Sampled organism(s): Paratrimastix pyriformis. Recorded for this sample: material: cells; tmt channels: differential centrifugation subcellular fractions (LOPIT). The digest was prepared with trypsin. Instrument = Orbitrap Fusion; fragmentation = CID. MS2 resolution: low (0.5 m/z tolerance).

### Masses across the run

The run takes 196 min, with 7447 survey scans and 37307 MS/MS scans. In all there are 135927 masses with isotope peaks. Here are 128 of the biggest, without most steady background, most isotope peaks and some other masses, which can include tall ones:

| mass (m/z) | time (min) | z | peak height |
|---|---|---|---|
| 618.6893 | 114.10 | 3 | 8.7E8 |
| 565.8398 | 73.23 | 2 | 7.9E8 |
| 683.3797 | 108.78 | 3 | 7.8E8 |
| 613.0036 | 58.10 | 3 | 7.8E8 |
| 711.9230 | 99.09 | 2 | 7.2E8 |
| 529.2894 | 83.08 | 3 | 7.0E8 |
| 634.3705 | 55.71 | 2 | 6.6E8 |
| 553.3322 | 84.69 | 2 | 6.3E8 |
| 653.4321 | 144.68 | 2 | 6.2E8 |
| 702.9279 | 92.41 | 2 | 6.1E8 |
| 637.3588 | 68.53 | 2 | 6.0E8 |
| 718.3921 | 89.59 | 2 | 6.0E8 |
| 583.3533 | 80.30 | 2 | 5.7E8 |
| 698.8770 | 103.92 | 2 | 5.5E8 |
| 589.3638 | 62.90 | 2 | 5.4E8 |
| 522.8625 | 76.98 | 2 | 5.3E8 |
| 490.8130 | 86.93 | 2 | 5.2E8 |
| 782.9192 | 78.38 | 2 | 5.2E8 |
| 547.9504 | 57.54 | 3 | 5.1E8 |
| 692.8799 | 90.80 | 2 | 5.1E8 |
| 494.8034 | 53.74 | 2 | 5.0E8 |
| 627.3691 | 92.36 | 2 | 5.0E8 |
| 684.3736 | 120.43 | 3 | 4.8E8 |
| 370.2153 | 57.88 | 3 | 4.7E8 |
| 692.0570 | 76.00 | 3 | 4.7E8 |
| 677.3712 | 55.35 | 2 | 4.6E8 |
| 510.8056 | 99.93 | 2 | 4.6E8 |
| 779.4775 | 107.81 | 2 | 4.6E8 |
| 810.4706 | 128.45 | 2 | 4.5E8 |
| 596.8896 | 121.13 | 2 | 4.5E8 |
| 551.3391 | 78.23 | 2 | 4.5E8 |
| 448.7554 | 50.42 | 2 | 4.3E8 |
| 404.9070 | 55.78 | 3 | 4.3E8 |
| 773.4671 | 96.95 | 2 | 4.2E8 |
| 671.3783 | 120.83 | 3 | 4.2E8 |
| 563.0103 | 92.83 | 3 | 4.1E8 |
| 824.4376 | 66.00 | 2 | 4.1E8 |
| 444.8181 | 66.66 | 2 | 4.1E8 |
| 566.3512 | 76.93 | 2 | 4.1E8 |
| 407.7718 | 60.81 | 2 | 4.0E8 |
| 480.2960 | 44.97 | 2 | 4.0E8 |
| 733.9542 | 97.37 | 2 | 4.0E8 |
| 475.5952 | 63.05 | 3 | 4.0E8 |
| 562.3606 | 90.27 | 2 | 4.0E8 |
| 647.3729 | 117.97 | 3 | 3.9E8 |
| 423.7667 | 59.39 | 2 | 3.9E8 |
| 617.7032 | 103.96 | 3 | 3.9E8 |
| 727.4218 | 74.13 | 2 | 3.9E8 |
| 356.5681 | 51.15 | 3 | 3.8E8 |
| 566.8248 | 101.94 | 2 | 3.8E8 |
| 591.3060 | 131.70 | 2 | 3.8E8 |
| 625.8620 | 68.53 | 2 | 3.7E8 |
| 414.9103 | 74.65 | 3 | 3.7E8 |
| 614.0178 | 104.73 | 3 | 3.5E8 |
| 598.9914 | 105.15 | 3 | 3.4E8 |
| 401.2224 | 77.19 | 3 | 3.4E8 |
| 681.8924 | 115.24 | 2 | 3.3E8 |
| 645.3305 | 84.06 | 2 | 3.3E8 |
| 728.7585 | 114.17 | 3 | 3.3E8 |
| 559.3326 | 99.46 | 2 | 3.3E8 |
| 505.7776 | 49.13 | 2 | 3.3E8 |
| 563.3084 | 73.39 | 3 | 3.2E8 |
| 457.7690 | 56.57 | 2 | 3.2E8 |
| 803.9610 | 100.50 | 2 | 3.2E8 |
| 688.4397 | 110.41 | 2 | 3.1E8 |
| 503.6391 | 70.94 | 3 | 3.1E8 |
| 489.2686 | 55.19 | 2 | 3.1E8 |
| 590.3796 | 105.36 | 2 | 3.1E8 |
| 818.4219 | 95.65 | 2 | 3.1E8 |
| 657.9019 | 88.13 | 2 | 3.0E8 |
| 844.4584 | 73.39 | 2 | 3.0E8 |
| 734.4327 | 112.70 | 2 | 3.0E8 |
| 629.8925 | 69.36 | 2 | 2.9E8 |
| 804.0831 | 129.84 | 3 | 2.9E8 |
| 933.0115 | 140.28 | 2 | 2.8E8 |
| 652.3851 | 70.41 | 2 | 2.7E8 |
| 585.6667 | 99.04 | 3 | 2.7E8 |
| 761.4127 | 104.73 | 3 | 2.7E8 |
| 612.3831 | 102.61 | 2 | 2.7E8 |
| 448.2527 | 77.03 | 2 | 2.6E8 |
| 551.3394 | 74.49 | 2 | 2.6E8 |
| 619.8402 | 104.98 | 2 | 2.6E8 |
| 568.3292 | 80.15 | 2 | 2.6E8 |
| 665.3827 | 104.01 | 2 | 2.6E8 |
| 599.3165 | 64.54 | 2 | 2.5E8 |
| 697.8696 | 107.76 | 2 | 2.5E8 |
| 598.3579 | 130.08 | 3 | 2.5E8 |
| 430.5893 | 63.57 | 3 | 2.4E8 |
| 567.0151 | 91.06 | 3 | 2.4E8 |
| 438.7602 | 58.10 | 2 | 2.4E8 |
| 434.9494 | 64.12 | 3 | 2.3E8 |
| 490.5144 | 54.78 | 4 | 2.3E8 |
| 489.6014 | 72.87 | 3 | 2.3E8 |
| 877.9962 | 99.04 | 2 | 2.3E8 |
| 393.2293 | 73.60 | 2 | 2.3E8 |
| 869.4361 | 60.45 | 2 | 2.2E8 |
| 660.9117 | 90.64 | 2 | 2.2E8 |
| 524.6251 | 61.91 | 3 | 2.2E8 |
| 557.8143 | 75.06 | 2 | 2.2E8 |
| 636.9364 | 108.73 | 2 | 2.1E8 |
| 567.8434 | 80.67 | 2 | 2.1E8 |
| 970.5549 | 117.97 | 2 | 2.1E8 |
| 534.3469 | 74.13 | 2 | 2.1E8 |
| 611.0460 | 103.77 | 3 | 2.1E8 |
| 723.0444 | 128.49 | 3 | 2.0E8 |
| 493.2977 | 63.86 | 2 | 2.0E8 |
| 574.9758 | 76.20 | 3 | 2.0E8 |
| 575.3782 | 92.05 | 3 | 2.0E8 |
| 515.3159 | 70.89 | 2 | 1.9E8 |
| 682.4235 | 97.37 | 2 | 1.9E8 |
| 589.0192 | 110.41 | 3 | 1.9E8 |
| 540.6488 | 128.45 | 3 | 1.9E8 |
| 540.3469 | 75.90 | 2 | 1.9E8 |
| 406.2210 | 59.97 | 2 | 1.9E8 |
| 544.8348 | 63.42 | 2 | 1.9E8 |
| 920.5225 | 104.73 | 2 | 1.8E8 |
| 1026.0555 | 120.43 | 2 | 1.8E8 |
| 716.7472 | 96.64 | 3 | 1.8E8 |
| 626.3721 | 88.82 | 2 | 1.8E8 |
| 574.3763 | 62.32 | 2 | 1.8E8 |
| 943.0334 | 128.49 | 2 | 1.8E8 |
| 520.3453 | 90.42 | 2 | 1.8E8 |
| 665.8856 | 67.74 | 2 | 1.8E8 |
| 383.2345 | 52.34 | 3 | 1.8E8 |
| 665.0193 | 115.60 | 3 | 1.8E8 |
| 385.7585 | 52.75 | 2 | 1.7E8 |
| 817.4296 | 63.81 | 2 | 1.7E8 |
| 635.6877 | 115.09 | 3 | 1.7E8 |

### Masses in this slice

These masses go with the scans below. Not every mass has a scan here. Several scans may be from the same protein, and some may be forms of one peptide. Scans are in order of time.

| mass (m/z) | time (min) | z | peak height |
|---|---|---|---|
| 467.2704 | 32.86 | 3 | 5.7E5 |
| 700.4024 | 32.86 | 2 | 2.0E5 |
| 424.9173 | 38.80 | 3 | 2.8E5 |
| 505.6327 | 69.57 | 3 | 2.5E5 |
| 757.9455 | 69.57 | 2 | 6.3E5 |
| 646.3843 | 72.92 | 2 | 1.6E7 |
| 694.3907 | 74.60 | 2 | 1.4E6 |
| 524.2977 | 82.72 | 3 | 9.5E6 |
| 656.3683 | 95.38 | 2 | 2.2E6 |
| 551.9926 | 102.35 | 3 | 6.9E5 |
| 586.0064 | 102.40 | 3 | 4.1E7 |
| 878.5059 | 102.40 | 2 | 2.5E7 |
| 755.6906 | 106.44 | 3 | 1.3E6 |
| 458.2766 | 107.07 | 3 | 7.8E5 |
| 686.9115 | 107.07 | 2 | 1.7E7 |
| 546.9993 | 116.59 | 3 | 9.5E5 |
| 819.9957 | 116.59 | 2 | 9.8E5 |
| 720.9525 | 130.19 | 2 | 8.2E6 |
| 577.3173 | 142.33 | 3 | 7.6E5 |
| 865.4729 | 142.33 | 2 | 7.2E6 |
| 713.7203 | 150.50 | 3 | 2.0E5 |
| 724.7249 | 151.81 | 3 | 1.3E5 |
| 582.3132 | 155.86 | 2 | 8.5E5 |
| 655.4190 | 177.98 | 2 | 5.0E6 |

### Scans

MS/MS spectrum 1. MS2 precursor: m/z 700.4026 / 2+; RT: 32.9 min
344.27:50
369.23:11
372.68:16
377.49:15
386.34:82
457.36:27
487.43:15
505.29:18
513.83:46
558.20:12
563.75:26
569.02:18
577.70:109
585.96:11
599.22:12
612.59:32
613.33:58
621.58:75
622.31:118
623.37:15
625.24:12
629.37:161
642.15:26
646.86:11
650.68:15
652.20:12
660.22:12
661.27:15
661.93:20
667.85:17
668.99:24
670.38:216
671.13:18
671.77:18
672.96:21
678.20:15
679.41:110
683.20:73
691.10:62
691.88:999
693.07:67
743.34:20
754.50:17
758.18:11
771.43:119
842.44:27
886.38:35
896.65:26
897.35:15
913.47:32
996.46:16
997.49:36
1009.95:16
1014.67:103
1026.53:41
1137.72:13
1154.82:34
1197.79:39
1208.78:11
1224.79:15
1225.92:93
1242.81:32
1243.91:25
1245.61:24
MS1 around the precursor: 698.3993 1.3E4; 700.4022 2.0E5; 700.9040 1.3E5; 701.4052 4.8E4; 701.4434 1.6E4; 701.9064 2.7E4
Assignment: (+229.16)-RQQEAALQAR
Confidence: 0.99
Peak annotations:
629.37 → y6
886.38 → y8
1014.67 → y9
386.34 → b1
771.43 → b4
842.44 → b5
913.47 → b6
1026.53 → b7
1154.82 → b8
577.70 → b8 2+
1225.92 → b9
997.49 → y9-NH3
896.65 → b6-NH3
1197.79 → a9
691.88 → precursor-H2O 2+

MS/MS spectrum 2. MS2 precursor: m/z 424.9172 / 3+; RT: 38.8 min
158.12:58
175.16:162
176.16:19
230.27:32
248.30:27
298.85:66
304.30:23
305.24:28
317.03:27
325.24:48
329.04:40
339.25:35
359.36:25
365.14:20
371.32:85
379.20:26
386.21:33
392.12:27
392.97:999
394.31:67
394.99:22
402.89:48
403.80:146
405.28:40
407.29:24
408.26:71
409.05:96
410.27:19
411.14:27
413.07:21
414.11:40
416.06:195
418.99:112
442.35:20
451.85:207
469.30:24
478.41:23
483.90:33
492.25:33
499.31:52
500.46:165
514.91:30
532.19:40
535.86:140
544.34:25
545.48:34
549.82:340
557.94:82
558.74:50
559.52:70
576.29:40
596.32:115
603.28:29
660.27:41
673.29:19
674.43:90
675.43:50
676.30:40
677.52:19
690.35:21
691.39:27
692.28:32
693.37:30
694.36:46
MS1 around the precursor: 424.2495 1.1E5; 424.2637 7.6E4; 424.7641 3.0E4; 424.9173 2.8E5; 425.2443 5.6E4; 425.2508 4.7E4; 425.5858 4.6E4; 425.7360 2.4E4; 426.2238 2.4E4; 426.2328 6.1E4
Assignment: (+229.16)-RYQPGAPVR
Confidence: 0.99
Peak annotations:
175.16 → y1
371.32 → y3
442.35 → y4
499.31 → y5
596.32 → y6
386.21 → b1
416.06 → b5 2+
451.85 → b6 2+
500.46 → b7 2+
549.82 → b8 2+
418.99 → precursor-H2O 3+

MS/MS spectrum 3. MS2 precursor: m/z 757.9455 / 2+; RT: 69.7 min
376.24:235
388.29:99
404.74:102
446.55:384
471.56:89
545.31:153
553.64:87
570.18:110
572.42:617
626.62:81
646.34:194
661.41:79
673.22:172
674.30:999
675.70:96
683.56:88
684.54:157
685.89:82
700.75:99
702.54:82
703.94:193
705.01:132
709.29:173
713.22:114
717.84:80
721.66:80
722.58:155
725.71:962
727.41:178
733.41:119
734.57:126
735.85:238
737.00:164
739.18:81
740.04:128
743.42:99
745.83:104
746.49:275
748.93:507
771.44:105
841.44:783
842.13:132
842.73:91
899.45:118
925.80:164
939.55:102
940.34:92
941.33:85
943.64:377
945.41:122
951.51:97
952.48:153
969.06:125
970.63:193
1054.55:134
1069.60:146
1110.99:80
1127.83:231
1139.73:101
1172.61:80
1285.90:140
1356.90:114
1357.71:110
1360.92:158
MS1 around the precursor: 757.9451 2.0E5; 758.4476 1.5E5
Assignment: (+229.16)-SEVEPATPVK(+229.16)
Confidence: 0.99
Peak annotations:
376.24 → y1
572.42 → y3
841.44 → y6
970.63 → y7
1069.60 → y8
446.55 → b2
545.31 → b3
674.30 → b4
771.44 → b5
943.64 → b7
1139.73 → b9
727.41 → y5-NH3
646.34 → a4
748.93 → precursor-H2O 2+

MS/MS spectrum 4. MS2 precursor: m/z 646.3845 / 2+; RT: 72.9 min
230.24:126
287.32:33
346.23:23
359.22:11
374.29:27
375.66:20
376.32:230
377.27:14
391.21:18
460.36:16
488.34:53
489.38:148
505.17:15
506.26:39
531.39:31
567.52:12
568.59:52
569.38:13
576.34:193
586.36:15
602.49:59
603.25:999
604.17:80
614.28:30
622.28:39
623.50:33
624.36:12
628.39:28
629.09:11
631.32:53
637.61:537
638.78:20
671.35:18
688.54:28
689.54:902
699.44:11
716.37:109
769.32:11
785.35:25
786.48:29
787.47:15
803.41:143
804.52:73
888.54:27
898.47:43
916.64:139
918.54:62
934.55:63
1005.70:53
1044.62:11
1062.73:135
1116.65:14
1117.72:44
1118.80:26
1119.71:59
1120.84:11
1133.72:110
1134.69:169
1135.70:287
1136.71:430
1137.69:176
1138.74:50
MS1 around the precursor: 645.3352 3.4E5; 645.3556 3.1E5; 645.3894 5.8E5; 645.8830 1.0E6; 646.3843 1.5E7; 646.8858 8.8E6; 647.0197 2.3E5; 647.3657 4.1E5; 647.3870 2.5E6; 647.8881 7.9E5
Assignment: (+229.16)-GSNDLSLK(+229.16)
Confidence: 0.99
Peak annotations:
376.32 → y1
489.38 → y2
576.34 → y3
689.54 → y4
918.54 → y6
1005.70 → y7
287.32 → b1
374.29 → b2
488.34 → b3
603.25 → b4
716.37 → b5
803.41 → b6
916.64 → b7
785.35 → b6-H2O
898.47 → b7-H2O
346.23 → a2
888.54 → a7
637.61 → precursor-H2O 2+
377.27 → y1 iso1
604.17 → b4 iso1

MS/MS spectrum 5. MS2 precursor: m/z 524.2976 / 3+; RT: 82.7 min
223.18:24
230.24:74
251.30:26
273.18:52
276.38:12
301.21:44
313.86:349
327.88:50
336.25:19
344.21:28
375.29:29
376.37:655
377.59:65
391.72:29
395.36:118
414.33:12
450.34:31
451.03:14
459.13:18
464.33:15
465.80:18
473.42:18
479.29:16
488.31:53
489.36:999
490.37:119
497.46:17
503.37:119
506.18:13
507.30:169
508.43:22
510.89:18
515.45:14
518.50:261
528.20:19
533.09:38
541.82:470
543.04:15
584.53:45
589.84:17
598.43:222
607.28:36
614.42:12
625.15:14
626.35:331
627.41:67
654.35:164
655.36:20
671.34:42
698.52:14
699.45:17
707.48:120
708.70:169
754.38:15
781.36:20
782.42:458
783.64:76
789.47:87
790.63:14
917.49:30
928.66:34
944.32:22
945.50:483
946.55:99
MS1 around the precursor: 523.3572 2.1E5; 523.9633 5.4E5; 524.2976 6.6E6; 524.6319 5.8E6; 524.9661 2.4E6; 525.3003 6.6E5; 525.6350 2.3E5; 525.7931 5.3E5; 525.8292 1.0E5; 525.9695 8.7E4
Assignment: (+229.16)-NYFQYHLK(+229.16)
Confidence: 0.99
Peak annotations:
376.37 → y1
489.36 → y2
313.86 → y3 2+
789.47 → y4
395.36 → y4 2+
917.49 → y5
344.21 → b1
507.30 → b2
654.35 → b3
782.42 → b4
391.72 → b4 2+
945.50 → b5
541.82 → b6 2+
598.43 → b7 2+
626.35 → y3 or a3
518.50 → precursor-H2O 3+
490.37 → y2 iso1
508.43 → b2 iso1
655.36 → b3 iso1
790.63 → y4 iso1
946.55 → b5 iso1

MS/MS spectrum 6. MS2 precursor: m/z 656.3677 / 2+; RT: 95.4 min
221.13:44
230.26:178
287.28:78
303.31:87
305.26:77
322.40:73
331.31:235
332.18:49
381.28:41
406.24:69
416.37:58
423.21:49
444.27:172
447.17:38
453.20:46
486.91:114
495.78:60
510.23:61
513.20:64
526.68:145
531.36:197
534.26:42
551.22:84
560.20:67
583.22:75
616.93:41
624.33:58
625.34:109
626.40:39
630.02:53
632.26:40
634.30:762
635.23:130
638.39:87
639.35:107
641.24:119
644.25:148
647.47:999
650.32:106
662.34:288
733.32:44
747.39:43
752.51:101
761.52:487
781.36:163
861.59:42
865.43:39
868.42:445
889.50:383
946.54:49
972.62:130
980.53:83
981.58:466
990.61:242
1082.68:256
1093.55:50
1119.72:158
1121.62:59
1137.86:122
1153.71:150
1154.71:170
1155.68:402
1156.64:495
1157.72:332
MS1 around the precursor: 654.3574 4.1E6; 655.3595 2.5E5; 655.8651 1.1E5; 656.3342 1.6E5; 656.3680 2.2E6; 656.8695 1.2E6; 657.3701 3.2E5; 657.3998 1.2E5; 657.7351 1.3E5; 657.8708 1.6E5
Assignment: (+229.16)-TLSMVQTFR
Confidence: 0.99
Peak annotations:
322.40 → y2
423.21 → y3
551.22 → y4
650.32 → y5
781.36 → y6
868.42 → y7
981.58 → y8
331.31 → b1
444.27 → b2
531.36 → b3
662.34 → b4
761.52 → b5
889.50 → b6
990.61 → b7
1137.86 → b8
305.26 → y2-NH3
406.24 → y3-NH3
534.26 → y4-NH3
632.26 → y5-H2O
513.20 → b3-H2O
644.25 → b4-H2O
972.62 → b7-H2O
1119.72 → b8-H2O
303.31 → a1
416.37 → a2
861.59 → a6
647.47 → precursor-H2O 2+

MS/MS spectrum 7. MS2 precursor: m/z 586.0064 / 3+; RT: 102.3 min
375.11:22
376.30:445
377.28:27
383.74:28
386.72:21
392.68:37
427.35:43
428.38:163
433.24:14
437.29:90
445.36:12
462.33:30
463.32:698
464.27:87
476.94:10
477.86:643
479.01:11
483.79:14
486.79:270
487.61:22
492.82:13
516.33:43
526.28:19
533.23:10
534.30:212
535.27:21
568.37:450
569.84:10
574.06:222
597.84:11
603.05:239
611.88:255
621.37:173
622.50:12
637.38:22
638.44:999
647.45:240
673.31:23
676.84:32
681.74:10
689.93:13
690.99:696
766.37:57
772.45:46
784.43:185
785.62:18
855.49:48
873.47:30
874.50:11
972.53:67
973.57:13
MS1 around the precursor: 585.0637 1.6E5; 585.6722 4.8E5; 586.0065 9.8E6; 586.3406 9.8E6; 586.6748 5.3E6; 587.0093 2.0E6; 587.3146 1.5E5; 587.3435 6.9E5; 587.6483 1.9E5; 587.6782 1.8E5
Assignment: (+229.16)-APQFVTVYSASK(+229.16)
Confidence: 0.99
Peak annotations:
376.30 → y1
463.32 → y2
534.30 → y3
621.37 → y4
784.43 → y5
392.68 → y5 2+
673.31 → b4
772.45 → b5
873.47 → b6
437.29 → b6 2+
972.53 → b7
486.79 → b7 2+
568.37 → b8 2+
611.88 → b9 2+
647.45 → b10 2+
690.99 → b11 2+
516.33 → y3-H2O
766.37 → y5-H2O
855.49 → b6-H2O
428.38 → b6-H2O 2+
477.86 → b7-H2O 2+
603.05 → b9-H2O 2+
638.44 → b10-H2O 2+
377.28 → y1 iso1
464.27 → y2 iso1
535.27 → y3 iso1
622.50 → y4 iso1
785.62 → y5 iso1
874.50 → b6 iso1
973.57 → b7 iso1

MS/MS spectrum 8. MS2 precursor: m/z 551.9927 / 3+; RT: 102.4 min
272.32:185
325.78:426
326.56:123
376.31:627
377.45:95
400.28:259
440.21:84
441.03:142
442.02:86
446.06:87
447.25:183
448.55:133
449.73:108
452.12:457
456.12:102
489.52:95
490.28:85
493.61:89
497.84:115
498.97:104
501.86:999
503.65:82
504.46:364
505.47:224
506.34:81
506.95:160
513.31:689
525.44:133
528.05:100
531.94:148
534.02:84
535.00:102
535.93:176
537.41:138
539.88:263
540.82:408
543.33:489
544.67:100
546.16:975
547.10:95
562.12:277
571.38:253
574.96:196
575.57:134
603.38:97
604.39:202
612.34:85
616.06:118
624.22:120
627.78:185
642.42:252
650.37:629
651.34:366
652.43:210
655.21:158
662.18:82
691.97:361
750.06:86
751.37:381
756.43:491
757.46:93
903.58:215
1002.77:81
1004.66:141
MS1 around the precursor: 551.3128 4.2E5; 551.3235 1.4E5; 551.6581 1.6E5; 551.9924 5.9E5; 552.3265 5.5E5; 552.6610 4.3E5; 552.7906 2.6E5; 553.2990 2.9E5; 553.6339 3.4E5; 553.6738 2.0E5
Assignment: (+229.16)-LISVNFTHLQPR
Confidence: 0.99
Peak annotations:
400.28 → y3
513.31 → y4
650.37 → y5
325.78 → y5 2+
751.37 → y6
376.31 → y6 2+
506.95 → y8 2+
543.33 → b3
642.42 → b4
756.43 → b5
903.58 → b6
452.12 → b6 2+
1004.66 → b7
571.38 → b8 2+
627.78 → b9 2+
691.97 → b10 2+
546.16 → precursor-H2O 3+
757.46 → b5 iso1

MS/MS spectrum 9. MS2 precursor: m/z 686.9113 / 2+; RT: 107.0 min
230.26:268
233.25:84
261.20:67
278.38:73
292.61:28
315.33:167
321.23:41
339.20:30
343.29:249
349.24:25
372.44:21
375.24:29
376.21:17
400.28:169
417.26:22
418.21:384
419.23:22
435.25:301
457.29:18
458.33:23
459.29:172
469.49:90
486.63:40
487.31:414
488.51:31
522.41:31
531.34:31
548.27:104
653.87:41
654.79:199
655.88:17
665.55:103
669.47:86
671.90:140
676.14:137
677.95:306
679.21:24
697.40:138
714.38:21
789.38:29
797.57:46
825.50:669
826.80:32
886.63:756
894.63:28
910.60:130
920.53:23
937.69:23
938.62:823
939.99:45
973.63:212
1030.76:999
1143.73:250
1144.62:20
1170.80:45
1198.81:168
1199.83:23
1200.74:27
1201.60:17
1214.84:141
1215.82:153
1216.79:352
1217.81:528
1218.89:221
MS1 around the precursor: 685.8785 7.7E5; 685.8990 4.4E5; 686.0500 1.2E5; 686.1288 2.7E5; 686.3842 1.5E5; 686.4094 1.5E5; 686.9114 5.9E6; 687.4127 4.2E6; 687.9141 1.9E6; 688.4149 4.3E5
Assignment: (+229.16)-LGSPIQIPYR
Confidence: 0.99
Peak annotations:
435.25 → y3
548.27 → y4
789.38 → y6
886.63 → y7
973.63 → y8
1030.76 → y9
343.29 → b1
400.28 → b2
487.31 → b3
697.40 → b5
825.50 → b6
938.62 → b7
1198.81 → b9
321.23 → y2-NH3
417.26 → y3-H2O
418.21 → y3-NH3
531.34 → y4-NH3
920.53 → b7-H2O
315.33 → a1
372.44 → a2
459.29 → a3
669.47 → a5
797.57 → a6
910.60 → a7
1170.80 → a9
677.95 → precursor-H2O 2+
419.23 → y3-NH3 iso1
1199.83 → b9 iso1

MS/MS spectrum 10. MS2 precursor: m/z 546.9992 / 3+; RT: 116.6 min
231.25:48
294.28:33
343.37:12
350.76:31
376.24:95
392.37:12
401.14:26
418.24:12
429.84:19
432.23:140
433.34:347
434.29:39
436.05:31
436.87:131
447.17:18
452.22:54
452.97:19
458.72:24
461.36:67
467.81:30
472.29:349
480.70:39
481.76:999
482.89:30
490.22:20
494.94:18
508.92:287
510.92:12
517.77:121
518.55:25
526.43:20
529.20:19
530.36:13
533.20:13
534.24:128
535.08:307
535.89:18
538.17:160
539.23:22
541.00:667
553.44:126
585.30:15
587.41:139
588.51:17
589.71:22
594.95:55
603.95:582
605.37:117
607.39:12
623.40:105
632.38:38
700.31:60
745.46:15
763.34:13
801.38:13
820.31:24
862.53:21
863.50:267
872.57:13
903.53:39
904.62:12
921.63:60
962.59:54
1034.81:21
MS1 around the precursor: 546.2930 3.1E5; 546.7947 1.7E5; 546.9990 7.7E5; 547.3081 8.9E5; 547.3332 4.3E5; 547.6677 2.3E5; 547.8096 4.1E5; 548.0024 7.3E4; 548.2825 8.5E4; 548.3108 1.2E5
Assignment: (+229.16)-IFSSVGTLATGK(+229.16)
Confidence: 0.99
Peak annotations:
376.24 → y1
433.34 → y2
534.24 → y3
605.37 → y4
921.63 → b7
461.36 → b7 2+
517.77 → b8 2+
553.44 → b9 2+
603.95 → b10 2+
632.38 → b11 2+
587.41 → y4-H2O
472.29 → b2-H2O
903.53 → b7-H2O
452.22 → b7-H2O 2+
508.92 → b8-H2O 2+
594.95 → b10-H2O 2+
623.40 → b11-H2O 2+
541.00 → precursor-H2O 3+
434.29 → y2 iso1
588.51 → y4-H2O iso1
904.62 → b7-H2O iso1

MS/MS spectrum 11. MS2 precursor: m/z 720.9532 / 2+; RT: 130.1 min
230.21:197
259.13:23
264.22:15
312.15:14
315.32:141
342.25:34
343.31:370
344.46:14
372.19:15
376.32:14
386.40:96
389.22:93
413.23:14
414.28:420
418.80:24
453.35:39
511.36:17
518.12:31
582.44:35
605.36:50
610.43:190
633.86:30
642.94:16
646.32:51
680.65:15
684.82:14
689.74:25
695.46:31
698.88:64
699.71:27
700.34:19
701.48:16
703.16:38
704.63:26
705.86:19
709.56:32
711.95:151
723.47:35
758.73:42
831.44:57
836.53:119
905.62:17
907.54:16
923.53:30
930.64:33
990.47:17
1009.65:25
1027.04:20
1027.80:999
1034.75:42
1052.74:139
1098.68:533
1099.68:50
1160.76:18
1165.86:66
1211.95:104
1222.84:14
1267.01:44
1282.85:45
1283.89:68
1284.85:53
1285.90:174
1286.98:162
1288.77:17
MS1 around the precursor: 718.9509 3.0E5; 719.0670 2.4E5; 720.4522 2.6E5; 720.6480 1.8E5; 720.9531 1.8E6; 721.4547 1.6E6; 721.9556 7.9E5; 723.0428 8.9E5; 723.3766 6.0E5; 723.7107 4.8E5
Assignment: (+229.16)-LAPVLISEITR
Confidence: 0.99
Peak annotations:
389.22 → y3
518.12 → y4
605.36 → y5
831.44 → y7
930.64 → y8
1027.80 → y9
1098.68 → y10
343.31 → b1
414.28 → b2
610.43 → b4
723.47 → b5
836.53 → b6
923.53 → b7
1052.74 → b8
1165.86 → b9
1267.01 → b10
259.13 → y2-NH3
1009.65 → y9-H2O
1034.75 → b8-H2O
315.32 → a1
386.40 → a2
582.44 → a4
695.46 → a5
711.95 → precursor-H2O 2+
1099.68 → y10 iso1

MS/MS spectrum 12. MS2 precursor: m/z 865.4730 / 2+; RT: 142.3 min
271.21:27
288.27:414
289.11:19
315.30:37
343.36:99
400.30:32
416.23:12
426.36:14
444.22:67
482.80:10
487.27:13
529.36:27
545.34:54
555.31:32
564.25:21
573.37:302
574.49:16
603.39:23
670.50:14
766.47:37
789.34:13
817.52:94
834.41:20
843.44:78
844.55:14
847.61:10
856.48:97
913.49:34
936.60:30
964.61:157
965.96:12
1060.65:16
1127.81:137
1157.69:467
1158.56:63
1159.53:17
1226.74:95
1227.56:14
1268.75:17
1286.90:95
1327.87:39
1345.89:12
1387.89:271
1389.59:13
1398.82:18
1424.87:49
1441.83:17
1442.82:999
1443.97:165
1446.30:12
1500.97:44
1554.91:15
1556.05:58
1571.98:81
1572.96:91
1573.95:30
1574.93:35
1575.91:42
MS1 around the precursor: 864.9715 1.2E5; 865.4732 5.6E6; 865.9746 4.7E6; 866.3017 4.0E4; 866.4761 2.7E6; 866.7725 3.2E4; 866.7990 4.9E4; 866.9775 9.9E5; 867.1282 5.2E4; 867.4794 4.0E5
Assignment: (+229.16)-LTEPFFYVTDIR
Confidence: 0.99
Peak annotations:
288.27 → y2
603.39 → y5
766.47 → y6
913.49 → y7
1157.69 → y9
1286.90 → y10
1387.89 → y11
343.36 → b1
573.37 → b3
670.50 → b4
817.52 → b5
964.61 → b6
1127.81 → b7
1226.74 → b8
1327.87 → b9
1442.82 → b10
1556.05 → b11
271.21 → y2-NH3
1268.75 → y10-H2O
426.36 → b2-H2O
555.31 → b3-H2O
1424.87 → b10-H2O
315.30 → a1
545.34 → a3
936.60 → a6
856.48 → precursor-H2O 2+
574.49 → b3 iso1
1158.56 → y9 iso1
1227.56 → b8 iso1
1443.97 → b10 iso1

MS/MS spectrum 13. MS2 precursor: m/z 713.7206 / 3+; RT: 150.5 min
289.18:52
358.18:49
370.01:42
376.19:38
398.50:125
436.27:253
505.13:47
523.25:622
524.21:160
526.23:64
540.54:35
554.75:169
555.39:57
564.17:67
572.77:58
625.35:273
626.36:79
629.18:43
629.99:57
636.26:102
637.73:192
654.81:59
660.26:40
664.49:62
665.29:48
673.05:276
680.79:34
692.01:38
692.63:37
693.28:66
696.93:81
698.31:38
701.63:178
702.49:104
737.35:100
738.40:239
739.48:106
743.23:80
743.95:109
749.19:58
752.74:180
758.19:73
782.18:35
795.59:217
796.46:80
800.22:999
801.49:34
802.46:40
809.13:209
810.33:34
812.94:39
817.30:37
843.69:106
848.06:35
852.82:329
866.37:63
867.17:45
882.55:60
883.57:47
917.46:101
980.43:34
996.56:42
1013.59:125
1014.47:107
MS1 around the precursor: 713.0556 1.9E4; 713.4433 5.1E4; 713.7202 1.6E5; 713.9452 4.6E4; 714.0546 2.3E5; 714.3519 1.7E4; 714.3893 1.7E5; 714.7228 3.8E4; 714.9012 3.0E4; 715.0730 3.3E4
Assignment: (+229.16)-QPAVLGPSFFETLSFNR
Confidence: 0.99
Peak annotations:
289.18 → y2
436.27 → y3
523.25 → y4
636.26 → y5
737.35 → y6
866.37 → y7
1013.59 → y8
673.05 → y11 2+
358.18 → b1
526.23 → b3
625.35 → b4
738.40 → b5
795.59 → b6
637.73 → b10 2+
752.74 → b12 2+
809.13 → b13 2+
852.82 → b14 2+
554.75 → b9-H2O 2+
800.22 → b13-H2O 2+
701.63 → y12 2+ or b11 2+
524.21 → y4 iso1
626.36 → b4 iso1
739.48 → b5 iso1
796.46 → b6 iso1

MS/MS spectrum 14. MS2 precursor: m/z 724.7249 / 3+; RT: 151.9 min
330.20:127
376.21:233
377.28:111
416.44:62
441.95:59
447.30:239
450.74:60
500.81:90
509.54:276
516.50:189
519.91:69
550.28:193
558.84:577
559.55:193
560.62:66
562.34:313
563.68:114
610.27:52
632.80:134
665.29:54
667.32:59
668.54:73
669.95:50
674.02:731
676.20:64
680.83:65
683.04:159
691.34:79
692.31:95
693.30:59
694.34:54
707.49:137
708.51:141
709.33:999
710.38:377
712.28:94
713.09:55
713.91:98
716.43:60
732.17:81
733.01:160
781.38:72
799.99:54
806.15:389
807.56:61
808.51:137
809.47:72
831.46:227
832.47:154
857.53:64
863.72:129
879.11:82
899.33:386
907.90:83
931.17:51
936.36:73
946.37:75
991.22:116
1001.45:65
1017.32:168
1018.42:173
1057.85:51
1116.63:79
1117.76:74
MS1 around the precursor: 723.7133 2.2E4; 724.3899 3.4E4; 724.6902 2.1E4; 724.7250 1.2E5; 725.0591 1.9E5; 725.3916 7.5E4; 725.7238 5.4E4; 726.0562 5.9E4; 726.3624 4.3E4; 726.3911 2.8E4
Assignment: (+229.16)-M(+15.99)SGPNVWVFTVFDAK(+229.16)
Confidence: 0.99
Peak annotations:
376.21 → y1
447.30 → y2
562.34 → y3
709.33 → y4
808.51 → y5
831.46 → b6
509.54 → b7 2+
1116.63 → b8
558.84 → b8 2+
632.80 → b9 2+
683.04 → b10 2+
806.15 → b12 2+
863.72 → b13 2+
899.33 → b14 2+
691.34 → y4-H2O
692.31 → y4-NH3
674.02 → b10-H2O 2+
710.38 → y4 iso1
809.47 → y5 iso1
832.47 → b6 iso1

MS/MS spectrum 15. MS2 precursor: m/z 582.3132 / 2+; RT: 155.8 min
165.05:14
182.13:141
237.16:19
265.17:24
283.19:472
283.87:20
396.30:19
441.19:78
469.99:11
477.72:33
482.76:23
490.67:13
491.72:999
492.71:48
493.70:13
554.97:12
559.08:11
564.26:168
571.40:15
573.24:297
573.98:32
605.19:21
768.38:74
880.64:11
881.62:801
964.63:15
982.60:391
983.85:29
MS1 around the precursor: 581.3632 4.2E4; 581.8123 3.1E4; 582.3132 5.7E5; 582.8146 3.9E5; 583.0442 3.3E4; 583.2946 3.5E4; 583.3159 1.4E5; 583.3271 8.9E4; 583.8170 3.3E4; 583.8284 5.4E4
Assignment: no confident match

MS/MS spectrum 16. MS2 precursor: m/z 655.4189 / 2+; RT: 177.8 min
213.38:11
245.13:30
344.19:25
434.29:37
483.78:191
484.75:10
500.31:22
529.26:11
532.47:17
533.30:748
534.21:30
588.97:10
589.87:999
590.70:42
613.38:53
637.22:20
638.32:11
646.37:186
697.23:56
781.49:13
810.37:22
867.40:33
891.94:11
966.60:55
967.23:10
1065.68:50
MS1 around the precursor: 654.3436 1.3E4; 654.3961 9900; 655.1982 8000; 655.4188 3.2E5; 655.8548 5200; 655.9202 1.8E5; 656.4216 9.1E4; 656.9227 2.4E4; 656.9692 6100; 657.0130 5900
Assignment: (+229.16)-IDAPALGVVLL
Confidence: 0.99
Peak annotations:
245.13 → y2
344.19 → y3
500.31 → y5
613.38 → y6
781.49 → y8
529.26 → b3
697.23 → b5
810.37 → b6
867.40 → b7
966.60 → b8
1065.68 → b9
646.37 → precursor-H2O 2+

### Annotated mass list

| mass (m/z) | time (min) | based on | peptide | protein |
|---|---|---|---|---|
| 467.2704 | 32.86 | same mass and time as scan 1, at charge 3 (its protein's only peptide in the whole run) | (+229.16)-RQQEAALQAR | CEP76/DRC7 peptidase-like domain-containing protein (A0ABQ8UD07) (rests on one peptide) |
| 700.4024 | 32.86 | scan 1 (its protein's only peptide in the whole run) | (+229.16)-RQQEAALQAR | CEP76/DRC7 peptidase-like domain-containing protein (A0ABQ8UD07) (rests on one peptide) |
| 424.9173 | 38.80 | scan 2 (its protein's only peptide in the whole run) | (+229.16)-RYQPGAPVR | Transporter (A0ABQ8U837) (rests on one peptide) |
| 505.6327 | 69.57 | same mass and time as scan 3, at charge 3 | (+229.16)-SEVEPATPVK(+229.16) | Uncharacterized protein (A0ABQ8UI14) |
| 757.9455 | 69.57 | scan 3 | (+229.16)-SEVEPATPVK(+229.16) | Uncharacterized protein (A0ABQ8UI14) |
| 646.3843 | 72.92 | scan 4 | (+229.16)-GSNDLSLK(+229.16) | Arp2/3 complex 34 kDa subunit (A0ABQ8UEU1) |
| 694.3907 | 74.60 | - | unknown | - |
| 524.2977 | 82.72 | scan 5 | (+229.16)-NYFQYHLK(+229.16) | Arp2/3 complex 34 kDa subunit (A0ABQ8UEU1) |
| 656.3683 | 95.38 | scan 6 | (+229.16)-TLSMVQTFR | Arp2/3 complex 34 kDa subunit (A0ABQ8UEU1) |
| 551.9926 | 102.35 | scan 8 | (+229.16)-LISVNFTHLQPR | Glycylpeptide N-tetradecanoyltransferase (A0ABQ8UR11) |
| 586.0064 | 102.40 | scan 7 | (+229.16)-APQFVTVYSASK(+229.16) | Uncharacterized protein (A0ABQ8UI14) |
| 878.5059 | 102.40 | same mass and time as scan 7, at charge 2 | (+229.16)-APQFVTVYSASK(+229.16) | Uncharacterized protein (A0ABQ8UI14) |
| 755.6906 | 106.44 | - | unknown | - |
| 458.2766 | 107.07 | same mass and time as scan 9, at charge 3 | (+229.16)-LGSPIQIPYR | Arp2/3 complex 34 kDa subunit (A0ABQ8UEU1) |
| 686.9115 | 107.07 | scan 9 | (+229.16)-LGSPIQIPYR | Arp2/3 complex 34 kDa subunit (A0ABQ8UEU1) |
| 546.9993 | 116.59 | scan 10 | (+229.16)-IFSSVGTLATGK(+229.16) | Uncharacterized protein (A0ABQ8UI14) |
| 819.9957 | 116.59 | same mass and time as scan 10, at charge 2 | (+229.16)-IFSSVGTLATGK(+229.16) | Uncharacterized protein (A0ABQ8UI14) |
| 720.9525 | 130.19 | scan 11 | (+229.16)-LAPVLISEITR | Glycylpeptide N-tetradecanoyltransferase (A0ABQ8UR11) |
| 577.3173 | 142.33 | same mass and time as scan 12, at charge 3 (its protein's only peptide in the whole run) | (+229.16)-LTEPFFYVTDIR | Lipoprotein (A0ABQ8UA65) (rests on one peptide) |
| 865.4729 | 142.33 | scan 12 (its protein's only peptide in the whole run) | (+229.16)-LTEPFFYVTDIR | Lipoprotein (A0ABQ8UA65) (rests on one peptide) |
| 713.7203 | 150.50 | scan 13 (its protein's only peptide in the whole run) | (+229.16)-QPAVLGPSFFETLSFNR | Uncharacterized protein (A0ABQ8UQW6) (rests on one peptide) |
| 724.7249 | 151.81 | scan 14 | (+229.16)-M(+15.99)SGPNVWVFTVFDAK(+229.16) | Uncharacterized protein (A0ABQ8UI14) |
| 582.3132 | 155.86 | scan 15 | unknown | - |
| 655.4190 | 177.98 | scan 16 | (+229.16)-IDAPALGVVLL | Glycylpeptide N-tetradecanoyltransferase (A0ABQ8UR11) |

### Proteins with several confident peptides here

- Scans 3, 7, 10 and 14: 4 peptides of Uncharacterized protein (PAPYR_5406, A0ABQ8UI14). These scans cover residues 253-262, 275-286 and 292-318 of its 403 residues.
- Scans 4, 5, 6 and 9: 4 peptides of Arp2/3 complex 34 kDa subunit (PAPYR_7674, A0ABQ8UEU1). These scans cover residues 49-56, 102-111 and 206-222 of its 267 residues.
- Scans 8, 11 and 16: 3 peptides of Glycylpeptide N-tetradecanoyltransferase (PAPYR_2788, A0ABQ8UR11). These scans cover residues 181-191, 228-239 and 410-420 of its 420 residues.